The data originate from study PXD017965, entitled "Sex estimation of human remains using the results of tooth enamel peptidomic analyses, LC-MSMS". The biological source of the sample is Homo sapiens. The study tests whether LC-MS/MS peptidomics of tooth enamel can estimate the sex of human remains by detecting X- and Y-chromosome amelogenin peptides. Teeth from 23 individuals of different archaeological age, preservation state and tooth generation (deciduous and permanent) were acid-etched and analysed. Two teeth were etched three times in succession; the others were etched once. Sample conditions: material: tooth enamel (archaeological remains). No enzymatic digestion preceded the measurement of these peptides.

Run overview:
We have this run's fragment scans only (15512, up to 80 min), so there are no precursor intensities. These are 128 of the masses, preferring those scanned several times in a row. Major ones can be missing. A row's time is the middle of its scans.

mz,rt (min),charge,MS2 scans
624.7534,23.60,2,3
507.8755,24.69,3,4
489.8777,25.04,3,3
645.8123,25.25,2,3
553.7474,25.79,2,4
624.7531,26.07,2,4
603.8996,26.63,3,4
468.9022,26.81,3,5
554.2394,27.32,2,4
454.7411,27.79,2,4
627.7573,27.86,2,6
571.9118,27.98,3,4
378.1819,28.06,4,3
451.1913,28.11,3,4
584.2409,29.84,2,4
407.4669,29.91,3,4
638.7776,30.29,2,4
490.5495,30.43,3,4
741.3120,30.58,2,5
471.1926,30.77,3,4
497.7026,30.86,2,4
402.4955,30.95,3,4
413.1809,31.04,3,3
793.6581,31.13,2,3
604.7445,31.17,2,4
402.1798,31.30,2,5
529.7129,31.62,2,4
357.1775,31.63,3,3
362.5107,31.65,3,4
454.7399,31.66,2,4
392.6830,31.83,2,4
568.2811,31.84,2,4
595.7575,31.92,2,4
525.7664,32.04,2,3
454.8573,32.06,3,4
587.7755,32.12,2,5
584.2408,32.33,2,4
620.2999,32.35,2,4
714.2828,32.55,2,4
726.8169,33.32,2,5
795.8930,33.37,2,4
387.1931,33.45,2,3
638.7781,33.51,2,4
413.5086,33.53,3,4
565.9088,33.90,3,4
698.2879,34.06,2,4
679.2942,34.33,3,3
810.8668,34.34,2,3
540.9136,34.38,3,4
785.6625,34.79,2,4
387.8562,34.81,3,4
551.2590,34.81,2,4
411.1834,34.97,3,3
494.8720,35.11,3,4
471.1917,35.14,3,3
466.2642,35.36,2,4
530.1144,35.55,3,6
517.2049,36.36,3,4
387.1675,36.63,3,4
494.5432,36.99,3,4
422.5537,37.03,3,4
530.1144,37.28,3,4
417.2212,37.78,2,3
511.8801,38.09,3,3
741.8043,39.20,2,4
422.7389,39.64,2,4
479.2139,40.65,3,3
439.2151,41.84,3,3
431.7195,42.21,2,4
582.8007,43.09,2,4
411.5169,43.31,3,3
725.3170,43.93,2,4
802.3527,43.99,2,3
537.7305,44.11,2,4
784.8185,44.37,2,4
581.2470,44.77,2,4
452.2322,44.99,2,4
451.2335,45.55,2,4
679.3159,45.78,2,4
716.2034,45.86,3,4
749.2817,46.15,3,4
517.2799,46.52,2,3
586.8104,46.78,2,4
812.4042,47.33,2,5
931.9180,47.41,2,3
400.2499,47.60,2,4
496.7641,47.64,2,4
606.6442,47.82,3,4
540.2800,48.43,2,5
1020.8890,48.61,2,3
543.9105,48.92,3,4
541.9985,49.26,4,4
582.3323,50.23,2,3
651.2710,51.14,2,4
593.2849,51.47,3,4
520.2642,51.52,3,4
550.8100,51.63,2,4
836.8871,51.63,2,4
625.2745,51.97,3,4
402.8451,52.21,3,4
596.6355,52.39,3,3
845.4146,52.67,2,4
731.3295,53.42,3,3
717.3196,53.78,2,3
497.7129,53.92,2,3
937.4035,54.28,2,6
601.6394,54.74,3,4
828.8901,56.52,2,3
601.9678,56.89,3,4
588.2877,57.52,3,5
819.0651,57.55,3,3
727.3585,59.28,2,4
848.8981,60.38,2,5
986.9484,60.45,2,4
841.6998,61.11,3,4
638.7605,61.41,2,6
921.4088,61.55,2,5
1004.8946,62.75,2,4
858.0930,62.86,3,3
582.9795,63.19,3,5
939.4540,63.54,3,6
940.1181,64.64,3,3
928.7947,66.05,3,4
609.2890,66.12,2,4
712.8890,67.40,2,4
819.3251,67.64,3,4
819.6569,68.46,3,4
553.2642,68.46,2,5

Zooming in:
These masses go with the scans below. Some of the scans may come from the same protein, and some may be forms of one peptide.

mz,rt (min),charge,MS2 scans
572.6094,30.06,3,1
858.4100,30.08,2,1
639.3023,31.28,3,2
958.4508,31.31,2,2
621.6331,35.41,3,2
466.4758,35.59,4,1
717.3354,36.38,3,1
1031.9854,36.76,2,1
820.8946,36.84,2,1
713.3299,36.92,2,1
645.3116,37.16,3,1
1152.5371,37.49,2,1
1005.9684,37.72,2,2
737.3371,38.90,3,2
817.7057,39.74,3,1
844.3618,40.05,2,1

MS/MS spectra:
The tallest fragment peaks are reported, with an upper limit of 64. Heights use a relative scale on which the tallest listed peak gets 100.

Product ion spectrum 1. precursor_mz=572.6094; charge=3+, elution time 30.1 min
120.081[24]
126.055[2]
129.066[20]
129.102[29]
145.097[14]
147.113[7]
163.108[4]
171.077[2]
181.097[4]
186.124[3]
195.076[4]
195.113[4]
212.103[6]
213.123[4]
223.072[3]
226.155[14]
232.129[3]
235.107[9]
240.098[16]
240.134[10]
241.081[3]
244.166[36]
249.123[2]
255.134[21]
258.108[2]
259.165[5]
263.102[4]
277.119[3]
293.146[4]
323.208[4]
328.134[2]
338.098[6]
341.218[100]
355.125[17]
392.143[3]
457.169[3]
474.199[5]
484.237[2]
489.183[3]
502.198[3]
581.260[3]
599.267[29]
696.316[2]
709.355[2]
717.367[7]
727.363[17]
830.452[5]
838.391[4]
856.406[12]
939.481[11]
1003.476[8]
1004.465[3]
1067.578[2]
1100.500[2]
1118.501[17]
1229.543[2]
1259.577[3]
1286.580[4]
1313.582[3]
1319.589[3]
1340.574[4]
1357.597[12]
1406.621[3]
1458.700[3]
First choice: EQDFEKPKEEDPPK - 99%
Source protein: Enamelin (ENAM, Q9NRM1)
Interpreted peaks: 120.081 is Imm-F, 129.102 is y1-H2O, 147.113 is y1, 195.113 is internal PP, 226.155 is y2-H2O, 235.107 is internal DF-CO, 240.098 is b2-H2O, 241.081 is b2-NH3, 244.166 is y2, 249.123 is internal FE-CO, 258.108 is b2, 263.102 is internal DF, 277.119 is internal FE, 293.146 is y5(2+), 323.208 is y3-H2O, 341.218 is y3, 355.125 is b3-H2O, 392.143 is internal DFE, 484.237 is internal PKEE, 502.198 is b4-H2O, 599.267 is internal PKEED, 696.316 is y6-H2O, 939.481 is y8, 1067.578 is y9, 1357.597 is b11-H2O, 1458.700 is y12

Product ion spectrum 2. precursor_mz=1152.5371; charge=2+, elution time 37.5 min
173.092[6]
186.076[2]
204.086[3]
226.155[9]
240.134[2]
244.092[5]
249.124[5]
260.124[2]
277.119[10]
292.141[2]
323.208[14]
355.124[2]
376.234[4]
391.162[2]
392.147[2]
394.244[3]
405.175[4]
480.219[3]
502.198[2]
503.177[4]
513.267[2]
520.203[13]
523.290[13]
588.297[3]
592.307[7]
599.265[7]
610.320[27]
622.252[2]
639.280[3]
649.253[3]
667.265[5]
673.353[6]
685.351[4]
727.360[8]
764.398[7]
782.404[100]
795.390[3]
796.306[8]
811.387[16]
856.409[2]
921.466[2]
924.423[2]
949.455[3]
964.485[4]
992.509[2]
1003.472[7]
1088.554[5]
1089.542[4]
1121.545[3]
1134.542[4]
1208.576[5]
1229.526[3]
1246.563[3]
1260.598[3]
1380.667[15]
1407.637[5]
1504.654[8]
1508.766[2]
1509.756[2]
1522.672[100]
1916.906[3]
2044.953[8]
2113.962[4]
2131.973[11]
First choice: FEQDFEKPKEEDPPKAESPG - 99%
Source protein: Enamelin (ENAM, Q9NRM1)
Interpreted peaks: 173.092 is y2, 226.155 is internal KP, 244.092 is internal QD, 249.124 is a2, 260.124 is y3, 277.119 is b2, 323.208 is internal PPK, 391.162 is internal QDF, 392.147 is internal DFE, 394.244 is internal PPKA, 405.175 is b3, 502.198 is b4-H2O, 503.177 is b4-NH3, 513.267 is internal PKAES, 520.203 is b4, 523.290 is internal PPKAE, 588.297 is y6, 599.265 is internal PKEED, 610.320 is internal PPKAES, 639.280 is a5, 649.253 is b5-H2O, 667.265 is b5, 685.351 is y7, 764.398 is y8-H2O, 782.404 is y8, 796.306 is b6, 924.423 is b7, 949.455 is b16-H2O(2+), 1260.598 is b10-H2O, 1380.667 is y13, 1407.637 is b11, 1504.654 is b12-H2O, 1508.766 is y14, 1509.756 is y14 13C, 1522.672 is b12, 2044.953 is b17, 2113.962 is b18-H2O, 2131.973 is b18

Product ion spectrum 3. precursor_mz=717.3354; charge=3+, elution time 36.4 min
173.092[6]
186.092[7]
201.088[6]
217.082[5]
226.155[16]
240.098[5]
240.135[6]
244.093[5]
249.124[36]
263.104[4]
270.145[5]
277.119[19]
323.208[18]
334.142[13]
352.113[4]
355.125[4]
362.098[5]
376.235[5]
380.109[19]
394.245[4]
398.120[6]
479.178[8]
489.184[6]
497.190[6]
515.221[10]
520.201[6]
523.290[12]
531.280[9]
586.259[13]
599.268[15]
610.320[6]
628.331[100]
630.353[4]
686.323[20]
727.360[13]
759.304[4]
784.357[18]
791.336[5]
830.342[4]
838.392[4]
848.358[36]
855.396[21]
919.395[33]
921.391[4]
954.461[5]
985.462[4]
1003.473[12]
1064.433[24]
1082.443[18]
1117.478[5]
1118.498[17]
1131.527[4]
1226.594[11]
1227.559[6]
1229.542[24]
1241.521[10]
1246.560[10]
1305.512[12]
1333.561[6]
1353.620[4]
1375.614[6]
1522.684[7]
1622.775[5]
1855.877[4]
Relative to scan 2, this peptide measures about 154.08 Da lighter. The peaks in common include that scan's b2, b4 and b12. Moved by the same mass: that scan's y7 to 531.280 (y5 here), y8 to 628.331 (y6 here), y13 to 1226.594 (y11 here).
First choice: FEQDFEKPKEEDPPKAES - 90%
Source protein: Enamelin (ENAM, Q9NRM1)
Interpreted peaks: 217.082 is y2-H2O, 249.124 is a2, 277.119 is b2, 323.208 is internal PPK, 394.245 is internal PPKA, 520.201 is b4, 523.290 is internal PPKAE, 531.280 is y5, 599.268 is internal PKEED, 610.320 is y6-H2O, 628.331 is y6, 1226.594 is y11, 1522.684 is b12, 1855.877 is y16-H2O

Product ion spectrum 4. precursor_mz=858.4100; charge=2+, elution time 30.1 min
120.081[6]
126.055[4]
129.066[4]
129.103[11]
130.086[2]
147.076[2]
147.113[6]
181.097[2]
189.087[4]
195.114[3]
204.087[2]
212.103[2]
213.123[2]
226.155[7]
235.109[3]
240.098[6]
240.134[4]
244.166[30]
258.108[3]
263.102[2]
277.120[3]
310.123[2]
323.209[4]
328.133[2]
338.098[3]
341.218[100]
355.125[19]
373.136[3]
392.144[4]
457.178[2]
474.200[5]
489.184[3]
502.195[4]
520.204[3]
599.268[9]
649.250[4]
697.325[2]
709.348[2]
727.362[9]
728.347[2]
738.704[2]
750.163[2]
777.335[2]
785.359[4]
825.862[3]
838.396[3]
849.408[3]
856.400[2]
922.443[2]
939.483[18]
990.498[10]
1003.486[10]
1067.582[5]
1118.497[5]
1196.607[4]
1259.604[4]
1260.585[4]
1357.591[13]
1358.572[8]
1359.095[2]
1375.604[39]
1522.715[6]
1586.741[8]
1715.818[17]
Same neutral mass as scan 1, in a different charge state and at about the same time. Shared peaks include scan 1's b2, y1, y2, y3, y8 and y9.
First choice: EQDFEKPKEEDPPK - 99%
Source protein: Enamelin (ENAM, Q9NRM1)
Interpreted peaks: 120.081 is Imm-F, 129.103 is y1-H2O, 130.086 is y1-NH3, 147.113 is y1, 195.114 is internal PP, 226.155 is y2-H2O, 235.109 is internal DF-CO, 240.098 is b2-H2O, 244.166 is y2, 258.108 is b2, 263.102 is internal DF, 277.120 is internal FE, 323.209 is y3-H2O, 341.218 is y3, 355.125 is b3-H2O, 373.136 is b3, 392.144 is internal DFE, 502.195 is b4-H2O, 520.204 is b4, 599.268 is internal PKEED, 649.250 is b5, 777.335 is b6, 785.359 is b13(2+), 849.408 is precursor-H2O(2+), 856.400 is b7-H2O, 922.443 is y8-NH3, 939.483 is y8, 1067.582 is y9, 1196.607 is y10, 1260.585 is b10, 1357.591 is b11-H2O, 1358.572 is b11-NH3, 1375.604 is b11, 1586.741 is y13, 1715.818 is precursor

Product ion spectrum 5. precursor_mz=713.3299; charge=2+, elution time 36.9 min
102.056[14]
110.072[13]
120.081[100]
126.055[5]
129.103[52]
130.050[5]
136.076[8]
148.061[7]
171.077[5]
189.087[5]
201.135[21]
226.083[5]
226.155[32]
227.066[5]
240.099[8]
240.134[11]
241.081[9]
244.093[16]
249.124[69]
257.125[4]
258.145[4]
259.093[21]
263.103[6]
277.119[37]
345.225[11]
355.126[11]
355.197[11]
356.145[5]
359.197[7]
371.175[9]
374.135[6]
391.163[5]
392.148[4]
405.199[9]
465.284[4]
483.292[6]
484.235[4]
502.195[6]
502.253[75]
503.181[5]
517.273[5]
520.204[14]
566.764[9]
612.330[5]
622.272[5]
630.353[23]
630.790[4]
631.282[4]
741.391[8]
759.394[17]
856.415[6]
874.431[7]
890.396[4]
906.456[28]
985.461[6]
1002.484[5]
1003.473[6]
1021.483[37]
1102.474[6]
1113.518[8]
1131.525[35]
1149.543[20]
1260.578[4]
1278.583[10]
Against scan 3, this peptide measures about 724.34 Da lighter. Recurring here: that scan's b2 and b4. Shifted by that mass: that scan's y11 to 502.253 (y4 here).
First choice: FEQDFEKPKEE - 99%
Source protein: Enamelin (ENAM, Q9NRM1)
Interpreted peaks: 102.056 is Imm-E, 120.081 is Imm-F, 130.050 is y1-H2O, 148.061 is y1, 226.155 is internal KP, 240.134 is internal EK-H2O, 244.093 is internal QD, 249.124 is a2, 258.145 is internal EK, 259.093 is y2-H2O, 263.103 is internal DF, 277.119 is b2, 355.197 is internal EKP, 374.135 is internal DFE-H2O, 391.163 is internal QDF, 392.148 is internal DFE, 405.199 is y3, 483.292 is internal EKPK, 484.235 is y4-H2O, 502.195 is b4-H2O, 502.253 is y4, 503.181 is b4-NH3, 520.204 is b4, 566.764 is b9-NH3(2+), 612.330 is y5-H2O, 630.353 is y5, 630.790 is b10-H2O(2+), 631.282 is b10-NH3(2+), 741.391 is y6-H2O, 759.394 is y6, 906.456 is y7, 1003.473 is y8-H2O, 1021.483 is b8, 1131.525 is b9-H2O, 1149.543 is b9, 1260.578 is b10-H2O, 1278.583 is b10

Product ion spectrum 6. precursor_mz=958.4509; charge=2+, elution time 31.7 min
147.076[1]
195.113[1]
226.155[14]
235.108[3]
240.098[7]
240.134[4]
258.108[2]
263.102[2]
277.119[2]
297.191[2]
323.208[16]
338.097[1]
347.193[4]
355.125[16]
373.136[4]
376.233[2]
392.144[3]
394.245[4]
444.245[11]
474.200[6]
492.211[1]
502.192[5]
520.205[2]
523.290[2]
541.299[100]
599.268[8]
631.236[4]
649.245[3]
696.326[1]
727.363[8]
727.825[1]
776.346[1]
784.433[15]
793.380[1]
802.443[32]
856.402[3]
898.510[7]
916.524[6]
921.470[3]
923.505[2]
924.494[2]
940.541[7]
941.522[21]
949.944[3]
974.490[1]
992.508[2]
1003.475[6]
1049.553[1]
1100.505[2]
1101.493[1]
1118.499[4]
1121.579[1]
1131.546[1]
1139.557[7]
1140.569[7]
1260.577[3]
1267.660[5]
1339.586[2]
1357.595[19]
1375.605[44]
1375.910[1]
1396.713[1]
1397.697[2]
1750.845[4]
Against scan 1, the neutral mass is about 200.08 Da heavier. The peaks in common include that scan's b2. Shifted by that mass: scan 1's y1 to 347.193 (y3 here), y2 to 444.245 (y4 here), y3 to 541.299 (y5 here), y8 to 1139.557 (y10 here), y9 to 1267.660 (y11 here).
First choice: EQDFEKPKEEDPPKAE - 99%
Source protein: Enamelin (ENAM, Q9NRM1)
Interpreted peaks: 195.113 is internal PP, 226.155 is internal KP, 235.108 is internal DF-CO, 240.098 is b2-H2O, 258.108 is b2, 263.102 is internal DF, 277.119 is internal FE, 297.191 is internal PKA, 323.208 is internal PPK, 347.193 is y3, 355.125 is b3-H2O, 373.136 is b3, 392.144 is internal DFE, 394.245 is internal PPKA, 444.245 is y4, 492.211 is a4, 502.192 is b4-H2O, 520.205 is b4, 523.290 is y5-H2O, 541.299 is y5, 599.268 is internal PKEED, 631.236 is b5-H2O, 649.245 is b5, 696.326 is internal PKEEDP, 727.825 is b12-H2O(2+), 776.346 is b13-H2O(2+), 949.944 is precursor-NH3(2+), 1131.546 is b9, 1139.557 is y10, 1140.569 is y10 13C, 1260.577 is b10, 1267.660 is y11, 1357.595 is b11-H2O, 1375.605 is b11, 1396.713 is y12, 1750.845 is b15-H2O

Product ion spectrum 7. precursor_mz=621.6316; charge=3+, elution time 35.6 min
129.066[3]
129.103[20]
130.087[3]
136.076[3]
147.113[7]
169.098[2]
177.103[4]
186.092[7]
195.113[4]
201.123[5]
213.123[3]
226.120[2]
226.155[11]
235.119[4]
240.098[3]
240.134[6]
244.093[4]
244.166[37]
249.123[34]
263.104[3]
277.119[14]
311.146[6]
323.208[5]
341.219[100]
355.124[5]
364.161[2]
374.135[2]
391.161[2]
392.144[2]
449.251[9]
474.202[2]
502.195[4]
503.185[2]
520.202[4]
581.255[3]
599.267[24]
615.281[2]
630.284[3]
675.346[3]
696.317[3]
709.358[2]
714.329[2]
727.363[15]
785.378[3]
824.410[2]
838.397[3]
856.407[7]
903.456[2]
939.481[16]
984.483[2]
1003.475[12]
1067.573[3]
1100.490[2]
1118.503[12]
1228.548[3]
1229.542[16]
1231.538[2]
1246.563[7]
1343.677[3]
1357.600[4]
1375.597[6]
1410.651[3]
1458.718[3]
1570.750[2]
Relative to scan 1, the neutral mass is about 147.07 Da heavier. The peaks in common include scan 1's y1, y2, y3, y8, y9 and y12.
First choice: FEQDFEKPKEEDPPK - 99%
Source protein: Enamelin (ENAM, Q9NRM1)
Interpreted peaks: 129.103 is y1-H2O, 130.087 is y1-NH3, 147.113 is y1, 195.113 is internal PP, 226.155 is y2-H2O, 244.093 is internal QD, 244.166 is y2, 249.123 is a2, 263.104 is internal DF, 277.119 is b2, 323.208 is y3-H2O, 341.219 is y3, 374.135 is internal DFE-H2O, 391.161 is internal QDF, 392.144 is internal DFE, 502.195 is b4-H2O, 520.202 is b4, 599.267 is internal PKEED, 696.317 is y6-H2O, 714.329 is y6, 785.378 is y13-NH3(2+), 824.410 is y7-H2O, 939.481 is y8, 1067.573 is y9, 1343.677 is y11, 1458.718 is y12

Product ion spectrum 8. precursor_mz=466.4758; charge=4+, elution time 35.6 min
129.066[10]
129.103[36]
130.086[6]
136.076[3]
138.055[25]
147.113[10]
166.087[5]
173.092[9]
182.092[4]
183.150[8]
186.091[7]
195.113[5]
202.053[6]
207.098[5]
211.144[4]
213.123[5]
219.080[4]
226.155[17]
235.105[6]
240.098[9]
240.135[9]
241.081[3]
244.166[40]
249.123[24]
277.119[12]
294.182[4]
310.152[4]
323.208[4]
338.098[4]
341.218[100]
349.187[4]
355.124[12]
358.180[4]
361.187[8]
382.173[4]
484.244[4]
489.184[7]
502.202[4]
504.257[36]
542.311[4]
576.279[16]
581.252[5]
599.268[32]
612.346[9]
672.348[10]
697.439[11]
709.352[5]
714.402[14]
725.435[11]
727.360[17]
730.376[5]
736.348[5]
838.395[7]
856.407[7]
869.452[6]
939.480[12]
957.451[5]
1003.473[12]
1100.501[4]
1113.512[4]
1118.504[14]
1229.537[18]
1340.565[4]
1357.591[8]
The same neutral mass as scan 7, in a different charge state and at about the same time. Recurring here: that scan's b2, y1, y2, y3 and y8.
First choice: FEQDFEKPKEEDPPK - 90%
Source protein: Enamelin (ENAM, Q9NRM1)
Interpreted peaks: 129.103 is y1-H2O, 130.086 is y1-NH3, 147.113 is y1, 226.155 is y2-H2O, 244.166 is y2, 249.123 is a2, 277.119 is b2, 323.208 is y3-H2O, 341.218 is y3, 484.244 is internal PKEE, 599.268 is internal PKEED, 672.348 is y11(2+), 939.480 is y8

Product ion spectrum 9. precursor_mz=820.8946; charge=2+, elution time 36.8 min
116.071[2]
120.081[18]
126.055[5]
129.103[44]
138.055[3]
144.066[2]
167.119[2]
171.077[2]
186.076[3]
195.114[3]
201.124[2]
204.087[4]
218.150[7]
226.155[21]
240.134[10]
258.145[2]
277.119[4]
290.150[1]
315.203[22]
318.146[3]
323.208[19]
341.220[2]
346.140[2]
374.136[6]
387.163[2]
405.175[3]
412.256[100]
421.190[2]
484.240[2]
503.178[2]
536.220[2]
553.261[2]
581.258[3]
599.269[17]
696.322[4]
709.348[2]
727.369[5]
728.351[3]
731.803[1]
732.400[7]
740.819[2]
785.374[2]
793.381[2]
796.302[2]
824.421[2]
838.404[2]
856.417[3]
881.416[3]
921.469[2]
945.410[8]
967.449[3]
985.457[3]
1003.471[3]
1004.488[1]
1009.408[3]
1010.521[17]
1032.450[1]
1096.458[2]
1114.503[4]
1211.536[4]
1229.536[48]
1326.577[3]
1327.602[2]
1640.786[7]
Compared with scan 6, this peptide measures about 275.11 Da lighter. Moved by the same mass: that scan's b5 to 374.136 (b3 here), b9 to 856.417 (b7 here), b10 to 985.457 (b8 here).
First choice: [-17.0265]-QDFEKPKEEDPPKA - 99%
Source protein: Enamelin (ENAM, Q9NRM1)
Interpreted peaks: 120.081 is Imm-F, 167.119 is internal PP-CO, 195.114 is internal PP, 201.124 is y2-NH3, 218.150 is y2, 226.155 is internal KP, 240.134 is internal EK-H2O, 258.145 is internal EK, 277.119 is internal FE, 315.203 is y3, 323.208 is internal PPK, 346.140 is a3, 374.136 is b3, 412.256 is y4, 484.240 is internal PKEE, 503.178 is b4, 599.269 is internal PKEED, 696.322 is internal PKEEDP, 785.374 is y7, 838.404 is b7-H2O, 856.417 is b7, 967.449 is b8-H2O, 985.457 is b8, 1010.521 is y9, 1114.503 is b9, 1211.536 is b10-H2O, 1229.536 is b10, 1326.577 is b11, 1640.786 is precursor

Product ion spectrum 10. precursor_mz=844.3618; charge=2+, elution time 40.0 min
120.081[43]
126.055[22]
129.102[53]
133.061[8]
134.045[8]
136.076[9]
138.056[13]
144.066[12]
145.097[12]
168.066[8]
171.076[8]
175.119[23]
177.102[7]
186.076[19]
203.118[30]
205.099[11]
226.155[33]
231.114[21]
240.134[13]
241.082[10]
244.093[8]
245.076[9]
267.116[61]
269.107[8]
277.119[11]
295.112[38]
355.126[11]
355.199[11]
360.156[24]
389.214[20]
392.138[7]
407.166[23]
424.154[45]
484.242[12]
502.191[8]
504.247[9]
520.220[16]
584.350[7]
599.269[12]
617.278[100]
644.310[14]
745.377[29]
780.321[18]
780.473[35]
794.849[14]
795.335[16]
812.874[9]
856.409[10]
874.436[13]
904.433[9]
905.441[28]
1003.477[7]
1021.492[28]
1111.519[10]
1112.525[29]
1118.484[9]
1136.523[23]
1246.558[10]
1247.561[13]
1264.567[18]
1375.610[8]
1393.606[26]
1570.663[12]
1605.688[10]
First choice: M[+15.9949]FEQDFEKPKEED - 99%
Source protein: Enamelin (ENAM, Q9NRM1)
Interpreted peaks: 120.081 is Imm-F, 134.045 is y1, 226.155 is internal KP, 231.114 is b2-CH4SO, 244.093 is internal QD, 245.076 is y2-H2O, 267.116 is a2, 277.119 is internal FE, 295.112 is b2, 355.199 is internal EKP, 360.156 is b3-CH4SO, 424.154 is b3, 484.242 is internal PKEE, 520.220 is y4, 599.269 is y5-H2O, 617.278 is y5, 745.377 is y6, 856.409 is y7-H2O, 1003.477 is y8-H2O, 1021.492 is y8, 1118.484 is y9-H2O, 1136.523 is y9, 1246.558 is y10-H2O, 1247.561 is y10-NH3, 1264.567 is y10, 1375.610 is y11-H2O, 1393.606 is y11

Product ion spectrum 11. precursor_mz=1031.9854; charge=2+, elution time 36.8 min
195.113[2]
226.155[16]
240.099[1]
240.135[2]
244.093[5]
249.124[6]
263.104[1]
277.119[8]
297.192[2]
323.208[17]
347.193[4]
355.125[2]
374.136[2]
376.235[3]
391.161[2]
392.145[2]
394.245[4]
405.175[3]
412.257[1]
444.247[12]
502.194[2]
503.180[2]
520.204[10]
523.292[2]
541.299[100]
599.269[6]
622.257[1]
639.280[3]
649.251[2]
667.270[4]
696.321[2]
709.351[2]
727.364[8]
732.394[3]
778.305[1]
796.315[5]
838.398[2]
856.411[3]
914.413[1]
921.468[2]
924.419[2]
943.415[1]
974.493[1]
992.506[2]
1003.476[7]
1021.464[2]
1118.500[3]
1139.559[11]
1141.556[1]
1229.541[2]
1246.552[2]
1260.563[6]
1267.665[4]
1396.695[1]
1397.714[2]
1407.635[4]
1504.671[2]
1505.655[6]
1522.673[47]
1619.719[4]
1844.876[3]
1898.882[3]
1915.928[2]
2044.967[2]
Against scan 3, this peptide measures about 87.03 Da lighter. The peaks in common include that scan's b2, b4 and b12. Shifted by that mass: that scan's y5 to 444.247 (y4 here), y6 to 541.299 (y5 here), y11 to 1139.559 (y10 here).
First choice: FEQDFEKPKEEDPPKAE - 99%
Source protein: Enamelin (ENAM, Q9NRM1)
Interpreted peaks: 195.113 is internal PP, 226.155 is internal KP, 244.093 is internal QD, 249.124 is a2, 263.104 is internal DF, 277.119 is b2, 297.192 is internal PKA, 323.208 is internal PPK, 347.193 is y3, 374.136 is internal DFE-H2O, 391.161 is internal QDF, 392.145 is internal DFE, 394.245 is internal PPKA, 405.175 is b3, 444.247 is y4, 502.194 is b4-H2O, 503.180 is b4-NH3, 520.204 is b4, 523.292 is y5-H2O, 541.299 is y5, 599.269 is internal PKEED, 639.280 is a5, 667.270 is b5, 696.321 is internal PKEEDP, 778.305 is b6-H2O, 796.315 is b6, 914.413 is y8, 924.419 is b7, 1021.464 is b8, 1139.559 is y10, 1267.665 is y11, 1396.695 is y12, 1407.635 is b11, 1504.671 is b12-H2O, 1505.655 is b12-NH3, 1522.673 is b12, 1619.719 is b13, 1844.876 is b15, 1898.882 is b16-NH3, 1915.928 is b16

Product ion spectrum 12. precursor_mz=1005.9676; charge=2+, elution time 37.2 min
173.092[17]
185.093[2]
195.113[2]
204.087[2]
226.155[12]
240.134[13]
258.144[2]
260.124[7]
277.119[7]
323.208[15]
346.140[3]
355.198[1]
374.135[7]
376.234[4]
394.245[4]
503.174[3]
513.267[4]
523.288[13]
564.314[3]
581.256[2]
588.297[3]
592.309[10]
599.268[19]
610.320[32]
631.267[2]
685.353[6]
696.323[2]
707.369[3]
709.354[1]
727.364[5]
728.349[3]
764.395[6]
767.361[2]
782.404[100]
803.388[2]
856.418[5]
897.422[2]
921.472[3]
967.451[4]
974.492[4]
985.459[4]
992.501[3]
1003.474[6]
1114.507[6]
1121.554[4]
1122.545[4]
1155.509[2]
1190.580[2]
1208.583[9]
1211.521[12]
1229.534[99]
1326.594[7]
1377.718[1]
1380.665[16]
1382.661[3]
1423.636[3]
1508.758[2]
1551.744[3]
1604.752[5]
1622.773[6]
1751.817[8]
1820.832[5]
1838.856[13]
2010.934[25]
Compared with scan 9, this peptide measures about 370.15 Da heavier. Recurring here: scan 9's b3, b4, b7, b8, b9, b10 and b11. Shifted by that mass: that scan's y2 to 588.297 (y6 here), y3 to 685.353 (y7 here), y4 to 782.404 (y8 here), y7 to 1155.509 (y11 here), y9 to 1380.665 (y13 here).
First choice: [-17.0265]-QDFEKPKEEDPPKAESPG - 99%
Source protein: Enamelin (ENAM, Q9NRM1)
Interpreted peaks: 173.092 is y2, 185.093 is internal SP, 195.113 is internal PP, 226.155 is internal KP, 240.134 is internal EK-H2O, 258.144 is internal EK, 260.124 is y3, 277.119 is internal FE, 323.208 is internal PPK, 346.140 is a3, 355.198 is internal EKP, 374.135 is b3, 394.245 is internal PPKA, 503.174 is b4, 513.267 is internal PKAES, 523.288 is internal PPKAE, 588.297 is y6, 599.268 is internal PKEED, 610.320 is internal PPKAES, 631.267 is b5, 685.353 is y7, 696.323 is internal PKEEDP, 764.395 is y8-H2O, 767.361 is b13-H2O(2+), 782.404 is y8, 856.418 is b7, 897.422 is y9, 967.451 is b8-H2O, 985.459 is b8, 1114.507 is b9, 1155.509 is y11, 1211.521 is b10-H2O, 1229.534 is b10, 1326.594 is b11, 1380.665 is y13, 1423.636 is b12, 1508.758 is y14, 1551.744 is b13, 1604.752 is b14-H2O, 1622.773 is b14, 1751.817 is b15, 1820.832 is b16-H2O, 1838.856 is b16, 2010.934 is precursor

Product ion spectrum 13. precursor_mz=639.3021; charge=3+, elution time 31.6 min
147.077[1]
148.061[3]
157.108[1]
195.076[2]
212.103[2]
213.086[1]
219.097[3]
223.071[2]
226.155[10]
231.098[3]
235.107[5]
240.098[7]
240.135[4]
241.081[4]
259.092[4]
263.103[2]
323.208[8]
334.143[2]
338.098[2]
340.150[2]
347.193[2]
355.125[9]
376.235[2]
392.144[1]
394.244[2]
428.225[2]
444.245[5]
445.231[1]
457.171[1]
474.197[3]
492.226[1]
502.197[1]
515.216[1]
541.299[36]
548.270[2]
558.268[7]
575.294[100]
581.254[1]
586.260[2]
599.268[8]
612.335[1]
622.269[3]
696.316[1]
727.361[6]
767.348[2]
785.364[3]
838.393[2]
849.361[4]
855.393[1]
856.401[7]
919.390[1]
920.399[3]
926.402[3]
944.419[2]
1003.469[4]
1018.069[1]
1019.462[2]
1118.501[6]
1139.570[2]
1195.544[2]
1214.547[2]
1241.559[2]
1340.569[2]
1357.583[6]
The same neutral mass as scan 6, at another charge and at about the same time. The peaks in common include scan 6's y3, y4 and y5.
First choice: EQDFEKPKEEDPPKAE - 90%
Source protein: Enamelin (ENAM, Q9NRM1)
Interpreted peaks: 148.061 is y1, 219.097 is y2, 240.098 is b2-H2O, 241.081 is b2-NH3, 323.208 is internal PPK, 347.193 is y3, 355.125 is b3-H2O, 392.144 is internal DFE, 394.244 is internal PPKA, 444.245 is y4, 502.197 is b4-H2O, 541.299 is y5, 599.268 is internal PKEED, 696.316 is internal PKEEDP, 785.364 is y7, 1357.583 is b11-H2O

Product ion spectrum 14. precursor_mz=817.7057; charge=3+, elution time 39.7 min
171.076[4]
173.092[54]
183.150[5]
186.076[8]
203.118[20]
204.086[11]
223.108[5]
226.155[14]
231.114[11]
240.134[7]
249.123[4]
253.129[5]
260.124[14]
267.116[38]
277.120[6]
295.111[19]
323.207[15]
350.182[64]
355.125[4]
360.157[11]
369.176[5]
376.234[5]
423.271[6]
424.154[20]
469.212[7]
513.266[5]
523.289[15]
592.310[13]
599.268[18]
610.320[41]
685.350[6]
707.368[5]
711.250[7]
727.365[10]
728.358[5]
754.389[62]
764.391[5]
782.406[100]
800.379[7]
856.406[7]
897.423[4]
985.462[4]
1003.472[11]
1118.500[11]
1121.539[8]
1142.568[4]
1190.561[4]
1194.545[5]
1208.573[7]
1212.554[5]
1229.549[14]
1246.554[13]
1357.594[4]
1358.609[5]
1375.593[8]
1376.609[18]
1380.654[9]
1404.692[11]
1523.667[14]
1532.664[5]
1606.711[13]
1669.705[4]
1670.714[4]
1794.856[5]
Against scan 10, the neutral mass is about 763.39 Da heavier. Recurring here: scan 10's b2 and b3. Shifted by that mass: that scan's y1 to 897.423 (y9 here), y5 to 1380.654 (y13 here).
First choice: M[+15.9949]FEQDFEKPKEEDPPKAESPG - 90%
Source protein: Enamelin (ENAM, Q9NRM1)
Interpreted peaks: 173.092 is y2, 231.114 is b2-CH4SO, 260.124 is y3, 267.116 is a2, 295.111 is b2, 323.207 is internal PPK, 360.157 is b3-CH4SO, 424.154 is b3, 513.266 is internal PKAES, 523.289 is internal PPKAE, 599.268 is internal PKEED, 610.320 is internal PPKAES, 685.350 is y7, 764.391 is y8-H2O, 782.406 is y8, 897.423 is y9, 1380.654 is y13, 1669.705 is b13, 1670.714 is b13 13C

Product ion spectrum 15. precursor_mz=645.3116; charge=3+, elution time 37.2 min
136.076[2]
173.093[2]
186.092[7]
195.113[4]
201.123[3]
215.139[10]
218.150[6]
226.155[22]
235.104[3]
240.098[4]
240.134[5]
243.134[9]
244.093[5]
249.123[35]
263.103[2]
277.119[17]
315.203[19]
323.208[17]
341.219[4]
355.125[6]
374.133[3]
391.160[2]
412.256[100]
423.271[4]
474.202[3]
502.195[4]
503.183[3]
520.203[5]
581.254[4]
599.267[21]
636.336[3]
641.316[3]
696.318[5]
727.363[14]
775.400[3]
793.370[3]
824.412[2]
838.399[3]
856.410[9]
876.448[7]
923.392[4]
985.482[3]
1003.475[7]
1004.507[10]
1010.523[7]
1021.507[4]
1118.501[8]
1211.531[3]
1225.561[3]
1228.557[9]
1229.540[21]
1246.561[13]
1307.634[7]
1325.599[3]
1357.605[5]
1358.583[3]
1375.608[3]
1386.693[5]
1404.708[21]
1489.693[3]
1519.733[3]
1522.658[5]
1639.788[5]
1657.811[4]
Against scan 8, this peptide measures about 71.04 Da heavier. Shared peaks include scan 8's b2. Moved by the same mass: scan 8's y1 to 218.150 (y2 here), y2 to 315.203 (y3 here), y3 to 412.256 (y4 here), y8 to 1010.523 (y9 here).
First choice: FEQDFEKPKEEDPPKA - 90%
Source protein: Enamelin (ENAM, Q9NRM1)
Interpreted peaks: 201.123 is y2-NH3, 218.150 is y2, 249.123 is a2, 277.119 is b2, 315.203 is y3, 323.208 is internal PPK, 391.160 is internal QDF, 412.256 is y4, 502.195 is b4-H2O, 520.203 is b4, 599.267 is internal PKEED, 696.318 is internal PKEEDP, 1010.523 is y9, 1522.658 is b12, 1639.788 is y14-H2O, 1657.811 is y14

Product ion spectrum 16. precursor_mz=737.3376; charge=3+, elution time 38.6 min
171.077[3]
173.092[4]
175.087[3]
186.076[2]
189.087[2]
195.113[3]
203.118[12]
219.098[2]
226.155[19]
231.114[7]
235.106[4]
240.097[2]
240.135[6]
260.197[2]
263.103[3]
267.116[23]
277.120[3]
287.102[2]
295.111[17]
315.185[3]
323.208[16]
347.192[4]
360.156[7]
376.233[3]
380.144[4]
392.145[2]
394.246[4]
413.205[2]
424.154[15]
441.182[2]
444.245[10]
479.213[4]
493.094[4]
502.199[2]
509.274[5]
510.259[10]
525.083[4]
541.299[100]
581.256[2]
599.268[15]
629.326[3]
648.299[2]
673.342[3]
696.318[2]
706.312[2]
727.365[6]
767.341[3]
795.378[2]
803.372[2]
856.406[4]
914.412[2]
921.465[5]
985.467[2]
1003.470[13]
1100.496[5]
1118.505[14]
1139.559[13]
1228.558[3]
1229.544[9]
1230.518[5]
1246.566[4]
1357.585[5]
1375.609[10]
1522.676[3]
Against scan 14, this peptide measures about 241.10 Da lighter. Recurring here: scan 14's b2 and b3. Moved by the same mass: that scan's y7 to 444.245 (y4 here), y8 to 541.299 (y5 here), y13 to 1139.559 (y10 here).
First choice: M[+15.9949]FEQDFEKPKEEDPPKAE - 90%
Source protein: Enamelin (ENAM, Q9NRM1)
Interpreted peaks: 195.113 is internal PP, 219.098 is y2, 226.155 is internal KP, 231.114 is b2-CH4SO, 235.106 is internal DF-CO, 263.103 is internal DF, 267.116 is a2, 277.120 is internal FE, 295.111 is b2, 323.208 is internal PPK, 347.192 is y3, 360.156 is b3-CH4SO, 392.145 is internal DFE, 394.246 is internal PPKA, 424.154 is b3, 444.245 is y4, 541.299 is y5, 599.268 is internal PKEED, 696.318 is internal PKEEDP, 914.412 is y8, 1139.559 is y10

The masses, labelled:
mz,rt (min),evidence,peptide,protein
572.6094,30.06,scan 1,EQDFEKPKEEDPPK,ENAM
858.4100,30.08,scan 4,EQDFEKPKEEDPPK,ENAM
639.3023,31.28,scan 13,EQDFEKPKEEDPPKAE,ENAM
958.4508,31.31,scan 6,EQDFEKPKEEDPPKAE,ENAM
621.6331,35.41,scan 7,FEQDFEKPKEEDPPK,ENAM
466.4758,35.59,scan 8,FEQDFEKPKEEDPPK,ENAM
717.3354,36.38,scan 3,FEQDFEKPKEEDPPKAES,ENAM
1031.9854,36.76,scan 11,FEQDFEKPKEEDPPKAE,ENAM
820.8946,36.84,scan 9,[-17.0265]-QDFEKPKEEDPPKA,ENAM
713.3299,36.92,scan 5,FEQDFEKPKEE,ENAM
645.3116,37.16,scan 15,FEQDFEKPKEEDPPKA,ENAM
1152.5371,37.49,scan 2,FEQDFEKPKEEDPPKAESPG,ENAM
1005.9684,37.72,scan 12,[-17.0265]-QDFEKPKEEDPPKAESPG,ENAM
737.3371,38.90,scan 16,M[+15.9949]FEQDFEKPKEEDPPKAE,ENAM
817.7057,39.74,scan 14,M[+15.9949]FEQDFEKPKEEDPPKAESPG,ENAM
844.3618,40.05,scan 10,M[+15.9949]FEQDFEKPKEED,ENAM

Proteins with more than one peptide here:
- Scans 1, 2, 3, 4, 5, 6, 7, 8, 9, 10, 11, 12, 13, 14, 15 and 16: 13 peptides of Enamelin (ENAM, Q9NRM1). These scans cover residues 219-239 of its 1142 residues.